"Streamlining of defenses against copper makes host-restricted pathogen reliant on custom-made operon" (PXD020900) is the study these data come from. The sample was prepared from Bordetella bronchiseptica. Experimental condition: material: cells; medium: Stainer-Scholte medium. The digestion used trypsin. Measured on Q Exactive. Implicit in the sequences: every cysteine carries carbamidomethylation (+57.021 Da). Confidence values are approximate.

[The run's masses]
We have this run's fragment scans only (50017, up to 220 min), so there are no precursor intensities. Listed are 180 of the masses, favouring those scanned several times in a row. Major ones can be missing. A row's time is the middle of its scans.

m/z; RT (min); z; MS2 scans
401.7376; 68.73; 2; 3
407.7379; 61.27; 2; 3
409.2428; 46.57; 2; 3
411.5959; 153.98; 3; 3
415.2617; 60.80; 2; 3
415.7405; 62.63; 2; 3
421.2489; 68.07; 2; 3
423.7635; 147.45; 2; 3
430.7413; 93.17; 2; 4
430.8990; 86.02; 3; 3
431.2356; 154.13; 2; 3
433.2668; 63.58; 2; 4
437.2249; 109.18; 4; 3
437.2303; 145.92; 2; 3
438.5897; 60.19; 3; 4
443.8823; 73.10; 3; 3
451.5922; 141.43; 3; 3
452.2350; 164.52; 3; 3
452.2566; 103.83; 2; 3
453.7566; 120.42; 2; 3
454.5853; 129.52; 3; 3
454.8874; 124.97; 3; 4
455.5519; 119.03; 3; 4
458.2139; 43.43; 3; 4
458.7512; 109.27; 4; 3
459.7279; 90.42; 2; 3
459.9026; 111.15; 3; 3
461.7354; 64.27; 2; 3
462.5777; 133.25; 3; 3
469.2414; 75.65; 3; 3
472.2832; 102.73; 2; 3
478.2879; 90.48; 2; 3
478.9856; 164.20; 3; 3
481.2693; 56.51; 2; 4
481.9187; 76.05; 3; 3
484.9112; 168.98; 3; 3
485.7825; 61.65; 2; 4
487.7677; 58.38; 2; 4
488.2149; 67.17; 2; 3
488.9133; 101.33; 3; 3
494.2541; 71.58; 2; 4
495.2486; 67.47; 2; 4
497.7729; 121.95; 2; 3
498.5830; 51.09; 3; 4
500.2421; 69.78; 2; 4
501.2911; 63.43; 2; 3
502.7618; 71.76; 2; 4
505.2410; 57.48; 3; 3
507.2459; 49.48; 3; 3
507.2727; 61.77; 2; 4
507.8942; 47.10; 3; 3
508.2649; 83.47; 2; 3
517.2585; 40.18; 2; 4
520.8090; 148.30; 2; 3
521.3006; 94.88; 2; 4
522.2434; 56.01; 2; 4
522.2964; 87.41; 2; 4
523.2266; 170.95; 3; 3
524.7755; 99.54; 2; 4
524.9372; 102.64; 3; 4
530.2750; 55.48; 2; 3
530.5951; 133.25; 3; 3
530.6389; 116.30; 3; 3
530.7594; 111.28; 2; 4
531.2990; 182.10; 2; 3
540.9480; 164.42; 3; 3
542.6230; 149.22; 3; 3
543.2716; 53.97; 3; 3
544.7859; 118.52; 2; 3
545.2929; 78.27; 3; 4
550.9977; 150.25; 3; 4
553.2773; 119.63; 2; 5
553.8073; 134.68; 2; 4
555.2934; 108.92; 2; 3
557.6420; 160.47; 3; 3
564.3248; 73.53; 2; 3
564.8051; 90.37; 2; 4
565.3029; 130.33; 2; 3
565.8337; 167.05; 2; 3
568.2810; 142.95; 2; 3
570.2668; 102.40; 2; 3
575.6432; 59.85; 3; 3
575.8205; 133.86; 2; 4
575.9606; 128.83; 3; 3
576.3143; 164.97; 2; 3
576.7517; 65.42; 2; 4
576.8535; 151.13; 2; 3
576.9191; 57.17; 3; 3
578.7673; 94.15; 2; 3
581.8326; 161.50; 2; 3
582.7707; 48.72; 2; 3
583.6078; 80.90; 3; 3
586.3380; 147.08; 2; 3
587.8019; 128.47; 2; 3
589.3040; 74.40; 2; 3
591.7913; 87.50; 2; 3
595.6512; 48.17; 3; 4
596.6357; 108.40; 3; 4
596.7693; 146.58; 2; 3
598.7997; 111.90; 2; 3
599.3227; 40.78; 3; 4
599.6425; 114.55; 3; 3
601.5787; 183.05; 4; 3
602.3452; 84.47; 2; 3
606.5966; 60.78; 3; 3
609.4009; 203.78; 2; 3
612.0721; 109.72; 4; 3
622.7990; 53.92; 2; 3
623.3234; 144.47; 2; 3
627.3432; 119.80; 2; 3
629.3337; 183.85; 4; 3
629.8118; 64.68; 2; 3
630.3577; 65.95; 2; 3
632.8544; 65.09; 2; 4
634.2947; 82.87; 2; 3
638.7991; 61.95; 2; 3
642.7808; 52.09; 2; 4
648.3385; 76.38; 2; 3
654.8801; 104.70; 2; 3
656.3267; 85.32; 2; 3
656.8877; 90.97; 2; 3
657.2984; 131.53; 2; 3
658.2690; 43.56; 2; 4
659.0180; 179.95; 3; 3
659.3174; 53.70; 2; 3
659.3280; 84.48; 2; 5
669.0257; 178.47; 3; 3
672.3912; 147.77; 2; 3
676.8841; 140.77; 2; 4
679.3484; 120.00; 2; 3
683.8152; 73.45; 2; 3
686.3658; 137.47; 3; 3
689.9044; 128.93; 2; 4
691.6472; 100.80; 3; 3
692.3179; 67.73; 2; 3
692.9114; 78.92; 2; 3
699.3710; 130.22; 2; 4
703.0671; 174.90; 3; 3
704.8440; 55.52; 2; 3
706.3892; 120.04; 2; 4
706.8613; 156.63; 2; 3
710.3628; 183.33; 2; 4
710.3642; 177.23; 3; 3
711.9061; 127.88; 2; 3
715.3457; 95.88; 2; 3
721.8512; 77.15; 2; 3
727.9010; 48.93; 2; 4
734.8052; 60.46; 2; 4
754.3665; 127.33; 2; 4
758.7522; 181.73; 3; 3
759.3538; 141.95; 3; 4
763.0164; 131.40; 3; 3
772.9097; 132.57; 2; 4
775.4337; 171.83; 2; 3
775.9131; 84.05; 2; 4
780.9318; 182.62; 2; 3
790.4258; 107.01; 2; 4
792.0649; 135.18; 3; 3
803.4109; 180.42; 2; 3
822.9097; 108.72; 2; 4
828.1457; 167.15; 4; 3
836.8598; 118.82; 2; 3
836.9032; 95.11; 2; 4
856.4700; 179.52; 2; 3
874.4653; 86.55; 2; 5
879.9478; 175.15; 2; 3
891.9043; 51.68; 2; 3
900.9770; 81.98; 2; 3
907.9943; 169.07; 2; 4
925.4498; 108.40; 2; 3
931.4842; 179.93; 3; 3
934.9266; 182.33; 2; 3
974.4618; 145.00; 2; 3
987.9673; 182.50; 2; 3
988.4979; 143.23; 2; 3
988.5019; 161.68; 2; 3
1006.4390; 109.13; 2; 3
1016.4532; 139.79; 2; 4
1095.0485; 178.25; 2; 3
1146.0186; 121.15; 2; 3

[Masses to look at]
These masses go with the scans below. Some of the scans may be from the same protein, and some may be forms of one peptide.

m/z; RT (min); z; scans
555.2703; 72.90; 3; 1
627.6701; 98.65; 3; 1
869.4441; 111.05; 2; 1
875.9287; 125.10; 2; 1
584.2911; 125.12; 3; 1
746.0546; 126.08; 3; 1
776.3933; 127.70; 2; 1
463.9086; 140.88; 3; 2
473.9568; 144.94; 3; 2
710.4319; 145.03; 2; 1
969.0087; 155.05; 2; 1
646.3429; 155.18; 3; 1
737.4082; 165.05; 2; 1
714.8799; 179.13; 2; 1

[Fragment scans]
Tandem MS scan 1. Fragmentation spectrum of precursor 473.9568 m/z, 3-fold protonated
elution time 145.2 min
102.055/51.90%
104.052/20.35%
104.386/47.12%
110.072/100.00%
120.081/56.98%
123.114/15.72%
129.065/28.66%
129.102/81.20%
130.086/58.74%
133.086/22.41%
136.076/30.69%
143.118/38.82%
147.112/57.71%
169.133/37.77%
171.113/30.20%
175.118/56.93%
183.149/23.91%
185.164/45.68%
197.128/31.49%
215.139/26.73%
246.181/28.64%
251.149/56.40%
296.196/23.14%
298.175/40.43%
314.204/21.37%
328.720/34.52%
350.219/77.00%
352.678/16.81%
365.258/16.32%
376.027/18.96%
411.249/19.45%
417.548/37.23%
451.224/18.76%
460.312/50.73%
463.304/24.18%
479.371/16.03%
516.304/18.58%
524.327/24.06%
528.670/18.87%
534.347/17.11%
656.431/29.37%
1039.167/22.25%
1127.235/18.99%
Leading candidate: VLHLAETPVTLVK (0.99)
Fragment assignments:
y(1) 147.112
y(2) 246.181
y(4) 460.312
y(6) 656.431
y(6)++ 328.720
b(3) 350.219
b(4) 463.304
y(1)-H2O 129.102
y(1)-NH3 130.086
a(2) 185.164
internal TPV 298.175
imm(E) 102.055
imm(H) 110.072

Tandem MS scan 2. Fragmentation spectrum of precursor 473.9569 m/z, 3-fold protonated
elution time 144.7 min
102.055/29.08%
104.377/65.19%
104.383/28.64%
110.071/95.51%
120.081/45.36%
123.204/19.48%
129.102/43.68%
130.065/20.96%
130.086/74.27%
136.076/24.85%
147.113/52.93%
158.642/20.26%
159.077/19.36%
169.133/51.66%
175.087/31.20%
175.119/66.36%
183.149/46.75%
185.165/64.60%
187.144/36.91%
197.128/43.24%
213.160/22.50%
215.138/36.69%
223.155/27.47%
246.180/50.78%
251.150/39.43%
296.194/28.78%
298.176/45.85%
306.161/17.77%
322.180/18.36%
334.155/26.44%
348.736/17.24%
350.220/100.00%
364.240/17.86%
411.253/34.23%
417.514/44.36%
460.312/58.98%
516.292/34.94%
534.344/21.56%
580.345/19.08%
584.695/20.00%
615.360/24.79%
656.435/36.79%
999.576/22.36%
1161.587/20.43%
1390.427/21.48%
Same precursor as scan 1. Shared peaks include that scan's b(3), y(1), y(2), y(4) and y(6).
Leading candidate: VLHLAETPVTLVK (0.99)
Fragment assignments:
y(1) 147.113
y(2) 246.180
y(4) 460.312
y(6) 656.435
b(2) 213.160
b(3) 350.220
b(5) 534.344
y(1)-H2O 129.102
y(1)-NH3 130.086
a(2) 185.165
internal TPV 298.176
imm(E) 102.055
imm(H) 110.071

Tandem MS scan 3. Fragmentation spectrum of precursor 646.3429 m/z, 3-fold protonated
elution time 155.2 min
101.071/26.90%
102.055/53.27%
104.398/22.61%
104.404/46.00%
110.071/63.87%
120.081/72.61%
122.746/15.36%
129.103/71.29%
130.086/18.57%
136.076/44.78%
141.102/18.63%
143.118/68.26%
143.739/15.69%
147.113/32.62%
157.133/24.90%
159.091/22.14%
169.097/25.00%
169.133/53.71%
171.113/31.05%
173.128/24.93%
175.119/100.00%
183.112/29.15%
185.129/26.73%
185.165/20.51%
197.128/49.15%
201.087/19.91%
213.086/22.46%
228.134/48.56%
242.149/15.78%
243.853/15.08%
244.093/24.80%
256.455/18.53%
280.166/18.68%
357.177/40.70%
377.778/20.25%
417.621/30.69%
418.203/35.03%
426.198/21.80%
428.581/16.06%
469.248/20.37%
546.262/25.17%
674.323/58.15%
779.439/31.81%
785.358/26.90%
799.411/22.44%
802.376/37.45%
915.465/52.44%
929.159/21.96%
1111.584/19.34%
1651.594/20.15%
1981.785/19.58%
Leading candidate: INELGVAEPVIQQQGADR (0.99)
Fragment assignments:
y(1) 175.119
y(4) 418.203
y(5) 546.262
y(6) 674.323
y(7) 802.376
y(8) 915.465
y(10) 1111.584
b(2) 228.134
b(3) 357.177
y(7)-NH3 785.358
internal GAD 244.093
imm(Q) 101.071
imm(E) 102.055

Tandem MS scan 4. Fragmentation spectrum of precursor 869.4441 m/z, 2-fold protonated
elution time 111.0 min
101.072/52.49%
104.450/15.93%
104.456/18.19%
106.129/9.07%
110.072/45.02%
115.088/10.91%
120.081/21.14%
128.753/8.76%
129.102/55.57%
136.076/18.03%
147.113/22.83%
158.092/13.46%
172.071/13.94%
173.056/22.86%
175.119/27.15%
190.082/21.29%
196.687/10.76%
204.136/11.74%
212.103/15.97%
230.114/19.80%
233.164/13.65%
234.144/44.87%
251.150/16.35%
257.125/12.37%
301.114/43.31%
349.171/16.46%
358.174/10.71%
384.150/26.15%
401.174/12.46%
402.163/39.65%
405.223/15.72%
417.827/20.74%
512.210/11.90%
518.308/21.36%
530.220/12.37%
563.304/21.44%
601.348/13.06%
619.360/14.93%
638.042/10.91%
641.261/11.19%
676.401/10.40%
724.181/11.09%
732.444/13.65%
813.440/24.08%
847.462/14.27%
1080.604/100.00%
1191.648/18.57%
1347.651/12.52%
Leading candidate: DGQTQQPAVHLTLDSK (0.99)
Fragment assignments:
y(1) 147.113
y(2) 234.144
y(3) 349.171
y(5) 563.304
y(7) 813.440
y(10) 1080.604
b(2) 173.056
b(3) 301.114
b(4) 402.163
b(5) 530.220
y(1)-H2O 129.102
y(11)-NH3 1191.648
b(4)-H2O 384.150
b(5)-H2O 512.210
internal QT-H2O 212.103
internal QT 230.114
internal HL 251.150
internal QQ 257.125
internal QTQ 358.174
internal PAVH 405.223
internal PAVHL 518.308
internal PAVHLT 619.360
imm(Q) 101.072
imm(H) 110.072

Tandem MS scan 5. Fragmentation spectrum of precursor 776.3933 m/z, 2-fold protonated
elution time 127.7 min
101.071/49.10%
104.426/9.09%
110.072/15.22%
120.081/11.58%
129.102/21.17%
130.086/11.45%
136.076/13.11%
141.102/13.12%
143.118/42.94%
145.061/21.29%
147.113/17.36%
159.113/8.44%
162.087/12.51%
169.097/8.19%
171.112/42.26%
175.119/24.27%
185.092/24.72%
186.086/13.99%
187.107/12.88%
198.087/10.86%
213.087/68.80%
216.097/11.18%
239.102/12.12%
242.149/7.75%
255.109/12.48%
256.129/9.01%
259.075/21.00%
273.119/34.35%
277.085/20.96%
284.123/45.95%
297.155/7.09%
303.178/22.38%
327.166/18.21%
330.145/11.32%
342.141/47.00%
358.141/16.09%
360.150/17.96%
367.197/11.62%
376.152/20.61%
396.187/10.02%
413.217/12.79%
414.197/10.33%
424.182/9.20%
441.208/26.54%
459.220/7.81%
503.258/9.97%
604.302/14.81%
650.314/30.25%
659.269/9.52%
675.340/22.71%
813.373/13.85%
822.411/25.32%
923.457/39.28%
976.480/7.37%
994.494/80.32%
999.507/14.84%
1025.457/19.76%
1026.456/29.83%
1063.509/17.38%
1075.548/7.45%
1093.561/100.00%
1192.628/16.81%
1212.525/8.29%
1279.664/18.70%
Leading candidate: SGQSVVATFATAEQR (0.99)
Fragment assignments:
y(1) 175.119
y(2) 303.178
y(4) 503.258
y(5) 604.302
y(6) 675.340
y(7) 822.411
y(8) 923.457
y(9) 994.494
y(10) 1093.561
y(11) 1192.628
y(12) 1279.664
b(2) 145.061
b(3) 273.119
b(4) 360.150
b(5) 459.220
y(9)-H2O 976.480
y(10)-H2O 1075.548
b(3)-H2O 255.109
b(4)-H2O 342.141
b(5)-H2O 441.208
internal SV-CO 159.113
internal SV-H2O 169.097
internal GQ 186.086
internal SV 187.107
internal QS-H2O 198.087
internal QS 216.097
imm(Q) 101.071
imm(F) 120.081
Looks chimeric with: GIAPDAPDYPADGYK/2 at m/z 775.36, with y(1) 147.113, b(2) 171.112, b(3) 242.149, y(3) 367.197, y(6) 650.314, y(7) 813.373, y(9) 1025.457

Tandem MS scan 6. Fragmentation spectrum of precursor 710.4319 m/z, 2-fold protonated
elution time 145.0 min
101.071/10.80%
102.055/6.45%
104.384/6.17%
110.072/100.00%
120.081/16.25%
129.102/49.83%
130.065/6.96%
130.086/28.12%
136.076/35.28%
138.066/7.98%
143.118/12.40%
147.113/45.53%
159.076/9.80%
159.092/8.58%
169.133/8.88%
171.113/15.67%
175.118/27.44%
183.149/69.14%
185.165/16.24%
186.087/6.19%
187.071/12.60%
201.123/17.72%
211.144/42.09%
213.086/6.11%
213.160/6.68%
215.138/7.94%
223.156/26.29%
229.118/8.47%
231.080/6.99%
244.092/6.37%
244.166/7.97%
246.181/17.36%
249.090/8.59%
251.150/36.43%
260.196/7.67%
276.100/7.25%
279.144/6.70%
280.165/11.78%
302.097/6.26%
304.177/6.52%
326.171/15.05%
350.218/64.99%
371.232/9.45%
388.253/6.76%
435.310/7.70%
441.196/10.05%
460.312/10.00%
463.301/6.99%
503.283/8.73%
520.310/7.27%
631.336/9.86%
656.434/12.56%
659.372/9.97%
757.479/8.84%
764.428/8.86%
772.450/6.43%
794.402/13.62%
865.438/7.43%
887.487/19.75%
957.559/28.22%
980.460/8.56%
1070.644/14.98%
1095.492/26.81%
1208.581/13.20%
Same neutral mass as scan 2, in a different charge state and at about the same time. Recurring here: that scan's b(2), b(3), y(1), y(2), y(4) and y(6).
Leading candidate: VLHLAETPVTLVK (0.99)
Fragment assignments:
y(1) 147.113
y(2) 246.181
y(4) 460.312
y(6) 656.434
y(7) 757.479
y(9) 957.559
y(10) 1070.644
b(2) 213.160
b(3) 350.218
b(4) 463.301
b(7) 764.428
y(1)-H2O 129.102
y(1)-NH3 130.086
a(2) 185.165
a(4) 435.310
imm(E) 102.055
imm(H) 110.072
Looks chimeric with: LPLDDAYQDQLK/2 at m/z 709.86, with b(2) 211.144, y(2) 260.196, y(3) 388.253, y(4) 503.283, y(5) 631.336, y(6) 794.402, y(7) 865.438, y(8) 980.460, y(9) 1095.492, y(10) 1208.581

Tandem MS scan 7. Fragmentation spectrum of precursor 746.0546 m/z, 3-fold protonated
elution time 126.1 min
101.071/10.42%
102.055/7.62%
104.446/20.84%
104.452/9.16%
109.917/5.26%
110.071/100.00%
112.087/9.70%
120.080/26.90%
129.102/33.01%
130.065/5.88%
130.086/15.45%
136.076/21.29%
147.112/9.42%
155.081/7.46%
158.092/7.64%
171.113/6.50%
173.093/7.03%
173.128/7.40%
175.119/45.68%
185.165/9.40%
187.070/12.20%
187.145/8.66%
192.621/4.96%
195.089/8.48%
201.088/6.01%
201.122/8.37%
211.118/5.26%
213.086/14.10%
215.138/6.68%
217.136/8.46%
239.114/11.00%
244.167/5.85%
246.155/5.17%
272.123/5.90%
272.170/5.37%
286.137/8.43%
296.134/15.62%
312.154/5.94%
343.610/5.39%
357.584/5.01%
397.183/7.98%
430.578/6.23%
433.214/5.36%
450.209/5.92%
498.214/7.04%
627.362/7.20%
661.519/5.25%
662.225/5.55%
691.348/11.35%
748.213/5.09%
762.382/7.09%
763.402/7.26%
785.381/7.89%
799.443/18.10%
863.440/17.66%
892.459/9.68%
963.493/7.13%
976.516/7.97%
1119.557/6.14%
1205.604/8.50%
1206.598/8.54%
Leading candidate: TGHTAILVTHNQAEAFAIADR (0.90)
Fragment assignments:
y(1) 175.119
y(7) 763.402
y(8) 892.459
y(9) 963.493
y(11) 1205.604
b(3) 296.134
b(4) 397.183
y(1)-NH3 158.092
b(5)-H2O 450.209
internal AEA 272.123
imm(Q) 101.071
imm(E) 102.055
imm(H) 110.071
imm(R-NH3) 112.087
imm(F) 120.080
y(11) 13C 1206.598

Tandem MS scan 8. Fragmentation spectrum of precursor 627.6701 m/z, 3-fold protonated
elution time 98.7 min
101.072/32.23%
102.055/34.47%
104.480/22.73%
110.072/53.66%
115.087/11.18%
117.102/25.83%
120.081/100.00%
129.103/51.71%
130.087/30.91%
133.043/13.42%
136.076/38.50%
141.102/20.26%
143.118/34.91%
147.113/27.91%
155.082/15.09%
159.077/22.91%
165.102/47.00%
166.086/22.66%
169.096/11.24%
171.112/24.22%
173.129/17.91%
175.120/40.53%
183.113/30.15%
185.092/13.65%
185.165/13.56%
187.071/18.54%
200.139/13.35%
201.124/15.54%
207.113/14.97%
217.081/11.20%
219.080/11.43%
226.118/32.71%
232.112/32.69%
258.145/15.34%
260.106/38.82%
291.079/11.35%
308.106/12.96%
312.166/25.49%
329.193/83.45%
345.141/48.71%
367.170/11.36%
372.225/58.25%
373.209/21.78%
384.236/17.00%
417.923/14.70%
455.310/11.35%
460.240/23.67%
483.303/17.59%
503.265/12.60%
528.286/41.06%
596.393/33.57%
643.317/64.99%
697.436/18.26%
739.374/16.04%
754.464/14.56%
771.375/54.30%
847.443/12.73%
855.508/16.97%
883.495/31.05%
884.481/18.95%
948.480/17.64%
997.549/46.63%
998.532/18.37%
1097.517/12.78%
Leading candidate: RQVVLTGENLQDAQPGR (0.99)
Fragment assignments:
y(1) 175.120
y(3) 329.193
y(3)++ 165.102
y(5) 528.286
y(6) 643.317
y(7) 771.375
b(3) 384.236
b(4) 483.303
b(5) 596.393
b(6) 697.436
b(7) 754.464
b(8) 883.495
b(9) 997.549
y(3)-NH3 312.166
a(4) 455.310
a(8) 855.508
imm(Q) 101.072
imm(E) 102.055

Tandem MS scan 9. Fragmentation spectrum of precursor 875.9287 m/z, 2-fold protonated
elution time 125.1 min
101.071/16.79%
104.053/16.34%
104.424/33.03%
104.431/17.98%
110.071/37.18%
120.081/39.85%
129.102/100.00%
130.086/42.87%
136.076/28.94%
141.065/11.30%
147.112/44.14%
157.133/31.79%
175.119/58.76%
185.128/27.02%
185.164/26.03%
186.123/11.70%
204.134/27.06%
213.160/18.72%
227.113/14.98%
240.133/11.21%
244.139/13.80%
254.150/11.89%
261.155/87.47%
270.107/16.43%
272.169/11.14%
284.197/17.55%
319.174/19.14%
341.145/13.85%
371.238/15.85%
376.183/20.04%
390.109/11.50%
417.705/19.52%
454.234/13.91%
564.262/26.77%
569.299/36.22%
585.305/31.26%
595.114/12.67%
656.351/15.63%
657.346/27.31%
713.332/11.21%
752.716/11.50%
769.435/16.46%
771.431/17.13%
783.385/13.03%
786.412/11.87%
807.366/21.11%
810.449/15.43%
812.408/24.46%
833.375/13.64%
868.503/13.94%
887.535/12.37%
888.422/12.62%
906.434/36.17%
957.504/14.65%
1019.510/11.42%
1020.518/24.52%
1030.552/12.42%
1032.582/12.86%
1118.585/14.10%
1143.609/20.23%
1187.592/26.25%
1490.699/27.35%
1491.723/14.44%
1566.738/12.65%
Leading candidate: SRLPDLQFTETSDGGK (0.90)
Fragment assignments:
y(1) 147.112
y(2) 204.134
y(3) 261.155
y(4) 376.183
y(6) 564.262
b(2) 244.139
b(5) 569.299
b(7) 810.449
b(8) 957.504
b(10) 1187.592
b(13) 1490.699
y(1)-H2O 129.102
y(1)-NH3 130.086
y(2)-H2O 186.123
b(2)-NH3 227.113
b(10)-H2O++ 585.305
imm(Q) 101.071
imm(F) 120.081

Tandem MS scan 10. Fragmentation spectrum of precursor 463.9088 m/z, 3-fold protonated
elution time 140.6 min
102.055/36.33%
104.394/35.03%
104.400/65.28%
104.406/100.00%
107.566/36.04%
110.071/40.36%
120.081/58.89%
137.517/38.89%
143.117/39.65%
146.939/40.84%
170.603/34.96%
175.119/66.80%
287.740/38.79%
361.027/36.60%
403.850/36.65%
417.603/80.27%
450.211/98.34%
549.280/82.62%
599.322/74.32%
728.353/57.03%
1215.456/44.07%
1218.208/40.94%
Leading candidate: RLDVDEIVMGSR (0.90)
Fragment assignments:
y(1) 175.119
y(4) 450.211
y(5) 549.280
b(5) 599.322
b(6) 728.353
imm(E) 102.055

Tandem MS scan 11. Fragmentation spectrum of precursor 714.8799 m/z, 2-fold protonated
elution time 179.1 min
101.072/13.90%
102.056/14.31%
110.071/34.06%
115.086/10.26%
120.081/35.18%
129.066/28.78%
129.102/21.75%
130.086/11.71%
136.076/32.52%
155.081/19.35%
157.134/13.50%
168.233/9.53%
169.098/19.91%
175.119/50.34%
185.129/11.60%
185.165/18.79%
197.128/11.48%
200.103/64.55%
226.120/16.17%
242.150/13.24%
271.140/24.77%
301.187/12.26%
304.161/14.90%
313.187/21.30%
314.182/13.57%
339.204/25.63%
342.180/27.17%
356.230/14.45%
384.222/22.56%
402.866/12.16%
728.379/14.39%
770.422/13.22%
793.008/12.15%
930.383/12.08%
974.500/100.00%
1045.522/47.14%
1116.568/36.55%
Leading candidate: AGALAAPMSIIEER (0.99)
Fragment assignments:
y(1) 175.119
y(2) 304.161
y(8) 974.500
y(9) 1045.522
y(10) 1116.568
b(2) 129.066
b(3) 200.103
b(4) 313.187
b(5) 384.222
a(2) 101.072
a(5) 356.230
internal AL-CO 157.134
internal AP 169.098
internal AL 185.129
internal GAL 242.150
imm(E) 102.056

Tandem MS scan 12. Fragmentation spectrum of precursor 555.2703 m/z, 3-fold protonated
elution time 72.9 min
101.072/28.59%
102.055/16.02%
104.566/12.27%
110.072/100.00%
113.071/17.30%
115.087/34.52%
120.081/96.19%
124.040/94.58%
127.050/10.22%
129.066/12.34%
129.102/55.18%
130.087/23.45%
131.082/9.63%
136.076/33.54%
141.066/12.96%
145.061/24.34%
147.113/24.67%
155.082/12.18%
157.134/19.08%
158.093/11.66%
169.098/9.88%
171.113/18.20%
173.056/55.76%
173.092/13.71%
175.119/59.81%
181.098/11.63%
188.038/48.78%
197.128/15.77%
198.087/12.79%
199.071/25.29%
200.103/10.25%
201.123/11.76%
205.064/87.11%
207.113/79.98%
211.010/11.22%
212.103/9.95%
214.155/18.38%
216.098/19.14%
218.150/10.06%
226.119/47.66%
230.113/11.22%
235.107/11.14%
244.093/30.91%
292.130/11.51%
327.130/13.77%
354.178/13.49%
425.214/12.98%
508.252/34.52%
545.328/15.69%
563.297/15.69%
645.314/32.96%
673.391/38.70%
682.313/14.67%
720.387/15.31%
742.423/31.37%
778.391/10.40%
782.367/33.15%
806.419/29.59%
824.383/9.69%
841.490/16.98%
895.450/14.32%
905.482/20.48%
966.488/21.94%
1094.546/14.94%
Leading candidate: N[Deamidated]GATPQQAIHHGFER (0.90)
Fragment assignments:
y(1) 175.119
y(3)++ 226.119
y(4) 508.252
y(5) 645.314
y(6) 782.367
y(7) 895.450
y(8) 966.488
y(9) 1094.546
b(2) 173.056
b(3) 244.093
y(1)-NH3 158.093
b(4)-H2O 327.130
a(2) 145.061
a(3) 216.098
internal GAT-H2O 212.103
internal GAT 230.113
internal PQQ 354.178
internal PQQA 425.214
imm(Q) 101.072
imm(E) 102.055
imm(H) 110.072
imm(F) 120.081

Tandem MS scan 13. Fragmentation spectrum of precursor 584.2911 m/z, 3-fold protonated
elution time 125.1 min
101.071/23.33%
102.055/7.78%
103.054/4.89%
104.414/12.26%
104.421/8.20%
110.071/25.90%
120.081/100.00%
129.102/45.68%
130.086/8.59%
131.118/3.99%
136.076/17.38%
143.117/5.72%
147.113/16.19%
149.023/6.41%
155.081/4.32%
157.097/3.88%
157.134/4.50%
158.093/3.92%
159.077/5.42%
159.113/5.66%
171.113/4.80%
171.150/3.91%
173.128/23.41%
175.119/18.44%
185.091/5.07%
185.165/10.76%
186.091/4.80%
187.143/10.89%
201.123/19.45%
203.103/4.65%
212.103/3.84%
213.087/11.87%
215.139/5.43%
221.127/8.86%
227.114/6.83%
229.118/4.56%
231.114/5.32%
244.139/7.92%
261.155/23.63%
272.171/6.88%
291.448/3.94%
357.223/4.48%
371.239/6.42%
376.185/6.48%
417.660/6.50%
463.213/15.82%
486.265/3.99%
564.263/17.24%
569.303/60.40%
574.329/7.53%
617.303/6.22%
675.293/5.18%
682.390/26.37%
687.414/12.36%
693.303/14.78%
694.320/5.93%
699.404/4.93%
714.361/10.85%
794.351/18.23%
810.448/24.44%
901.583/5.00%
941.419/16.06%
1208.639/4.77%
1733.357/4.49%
Same neutral mass as scan 9, at another charge and at about the same time. Recurring here: that scan's b(2), b(5), b(7), y(1), y(3), y(4) and y(6).
Leading candidate: SRLPDLQFTETSDGGK (0.99)
Fragment assignments:
y(1) 147.113
y(3) 261.155
y(4) 376.185
y(5) 463.213
y(6) 564.263
y(7) 693.303
y(8) 794.351
y(9) 941.419
b(2) 244.139
b(3) 357.223
b(5) 569.303
b(6) 682.390
b(7) 810.448
y(1)-H2O 129.102
y(1)-NH3 130.086
y(7)-H2O 675.293
b(2)-NH3 227.114
internal PD-CO 185.091
internal DL-CO 201.123
internal PD 213.087
internal DL 229.118
imm(Q) 101.071
imm(E) 102.055
imm(F) 120.081

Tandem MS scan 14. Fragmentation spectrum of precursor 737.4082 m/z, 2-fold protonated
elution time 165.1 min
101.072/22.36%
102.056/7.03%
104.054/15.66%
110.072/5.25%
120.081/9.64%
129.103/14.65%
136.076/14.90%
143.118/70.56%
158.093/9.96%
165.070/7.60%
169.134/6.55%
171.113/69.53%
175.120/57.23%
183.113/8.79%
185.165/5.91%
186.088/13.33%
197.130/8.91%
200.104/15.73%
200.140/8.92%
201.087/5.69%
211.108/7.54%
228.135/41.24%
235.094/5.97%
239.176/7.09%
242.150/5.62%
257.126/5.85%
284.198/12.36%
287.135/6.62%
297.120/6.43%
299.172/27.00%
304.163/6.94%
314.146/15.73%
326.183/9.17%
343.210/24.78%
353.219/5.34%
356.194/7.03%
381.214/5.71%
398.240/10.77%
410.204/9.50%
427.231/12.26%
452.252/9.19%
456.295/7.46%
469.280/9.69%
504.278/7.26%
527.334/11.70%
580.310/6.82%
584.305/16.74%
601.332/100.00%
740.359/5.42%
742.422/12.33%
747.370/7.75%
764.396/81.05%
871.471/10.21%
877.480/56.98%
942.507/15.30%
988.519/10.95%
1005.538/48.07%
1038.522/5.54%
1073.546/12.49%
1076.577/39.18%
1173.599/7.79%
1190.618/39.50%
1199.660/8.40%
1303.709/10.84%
Leading candidate: AVLNAQLYPSLER (0.99)
Fragment assignments:
y(1) 175.120
y(2) 304.163
y(4) 504.278
y(5) 601.332
y(6) 764.396
y(7) 877.480
y(8) 1005.538
y(9) 1076.577
y(10) 1190.618
y(11) 1303.709
b(2) 171.113
b(3) 284.198
b(4) 398.240
b(5) 469.280
y(1)-NH3 158.093
y(2)-NH3 287.135
y(5)-NH3 584.305
y(6)-NH3 747.370
y(8)-NH3 988.519
y(10)-NH3 1173.599
b(4)-NH3 381.214
b(5)-NH3 452.252
b(6)-NH3 580.310
a(2) 143.118
internal NA 186.088
internal AQ 200.104
internal LN-CO 200.140
internal LN 228.135
internal QL 242.150
internal LNA 299.172
internal NAQ 314.146
internal LNAQ 427.231
imm(Q) 101.072
imm(E) 102.056
imm(Y) 136.076
Looks chimeric with: GKGAPEAEVQAVMAESQALPAR/3 at m/z 737.38, with y(3) 343.210, y(4) 456.295, y(5) 527.334, b(8) 740.359, y(7) 742.422, y(8) 871.471, y(9) 942.507, b(11) 1038.522, y(10) 1073.546

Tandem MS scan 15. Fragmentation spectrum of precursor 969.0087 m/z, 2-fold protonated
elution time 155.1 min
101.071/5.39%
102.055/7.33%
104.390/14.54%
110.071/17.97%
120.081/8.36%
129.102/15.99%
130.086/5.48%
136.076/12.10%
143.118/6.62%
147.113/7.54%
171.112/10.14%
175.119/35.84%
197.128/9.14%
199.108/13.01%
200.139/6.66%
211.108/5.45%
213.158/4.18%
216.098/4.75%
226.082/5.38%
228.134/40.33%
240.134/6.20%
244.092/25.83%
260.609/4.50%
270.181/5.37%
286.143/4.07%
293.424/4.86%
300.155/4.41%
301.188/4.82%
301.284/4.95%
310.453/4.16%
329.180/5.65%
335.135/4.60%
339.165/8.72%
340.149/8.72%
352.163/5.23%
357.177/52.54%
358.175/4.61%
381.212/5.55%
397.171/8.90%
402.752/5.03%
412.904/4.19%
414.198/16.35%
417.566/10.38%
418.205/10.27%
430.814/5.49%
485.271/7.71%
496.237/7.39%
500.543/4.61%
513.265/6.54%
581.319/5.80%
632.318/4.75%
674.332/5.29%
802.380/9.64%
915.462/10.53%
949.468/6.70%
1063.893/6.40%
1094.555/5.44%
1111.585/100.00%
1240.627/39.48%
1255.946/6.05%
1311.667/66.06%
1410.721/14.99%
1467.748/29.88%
The same neutral mass as scan 3, in a different charge state and at about the same time. Shared peaks include scan 3's b(2), b(3), y(1), y(4), y(7), y(8) and y(10).
Leading candidate: INELGVAEPVIQQQGADR (0.99)
Fragment assignments:
y(1) 175.119
y(4) 418.205
y(7) 802.380
y(8) 915.462
y(10) 1111.585
y(11) 1240.627
y(12) 1311.667
y(13) 1410.721
y(14) 1467.748
b(2) 228.134
b(3) 357.177
y(10)-NH3 1094.555
b(2)-NH3 211.108
b(3)-H2O 339.165
b(3)-NH3 340.149
a(2) 200.139
a(3) 329.180
internal LG-CO 143.118
internal LG 171.112
internal PV 197.128
internal VI 213.158
internal NE-CO 216.098
internal NE-H2O 226.082
internal NE 244.092
internal LGV 270.181
internal ELG 300.155
internal NELG 414.198
imm(Q) 101.071
imm(E) 102.055

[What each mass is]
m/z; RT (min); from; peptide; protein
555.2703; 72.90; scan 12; N[Deamidated]GATPQQAIHHGFER; secD
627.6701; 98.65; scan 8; RQVVLTGENLQDAQPGR; secD
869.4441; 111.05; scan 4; DGQTQQPAVHLTLDSK; secD
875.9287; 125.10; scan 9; SRLPDLQFTETSDGGK; secD
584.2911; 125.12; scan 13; SRLPDLQFTETSDGGK; secD
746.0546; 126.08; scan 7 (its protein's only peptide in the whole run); TGHTAILVTHNQAEAFAIADR; ABC transporter, ATP-binding protein (A0ABR4RJC9) (rests on one peptide)
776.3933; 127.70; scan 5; SGQSVVATFATAEQR; secD
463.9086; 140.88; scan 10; RLDVDEIVMGSR; Universal stress family protein (A0ABR4RAV6)
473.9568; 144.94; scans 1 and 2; VLHLAETPVTLVK; Universal stress family protein (A0ABR4RAV6)
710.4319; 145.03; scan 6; VLHLAETPVTLVK; Universal stress family protein (A0ABR4RAV6)
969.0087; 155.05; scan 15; INELGVAEPVIQQQGADR; secD
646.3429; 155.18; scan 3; INELGVAEPVIQQQGADR; secD
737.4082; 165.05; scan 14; AVLNAQLYPSLER; Universal stress family protein (A0ABR4RAV6)
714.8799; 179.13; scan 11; AGALAAPMSIIEER; secD

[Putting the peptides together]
- Scans 1, 2, 6, 10 and 14: 3 peptides of Universal stress family protein (L490_1077, A0ABR4RAV6). These scans cover residues 20-32, 101-112 and 129-141 of its 141 residues.
- Scans 3, 4, 5, 8, 9, 11, 12, 13 and 15: 7 peptides of Protein translocase subunit SecD (secD, A0ABR4R998). These scans cover residues 183-197, 206-221, 252-269, 332-364, 428-441 and 535-549 of its 626 residues.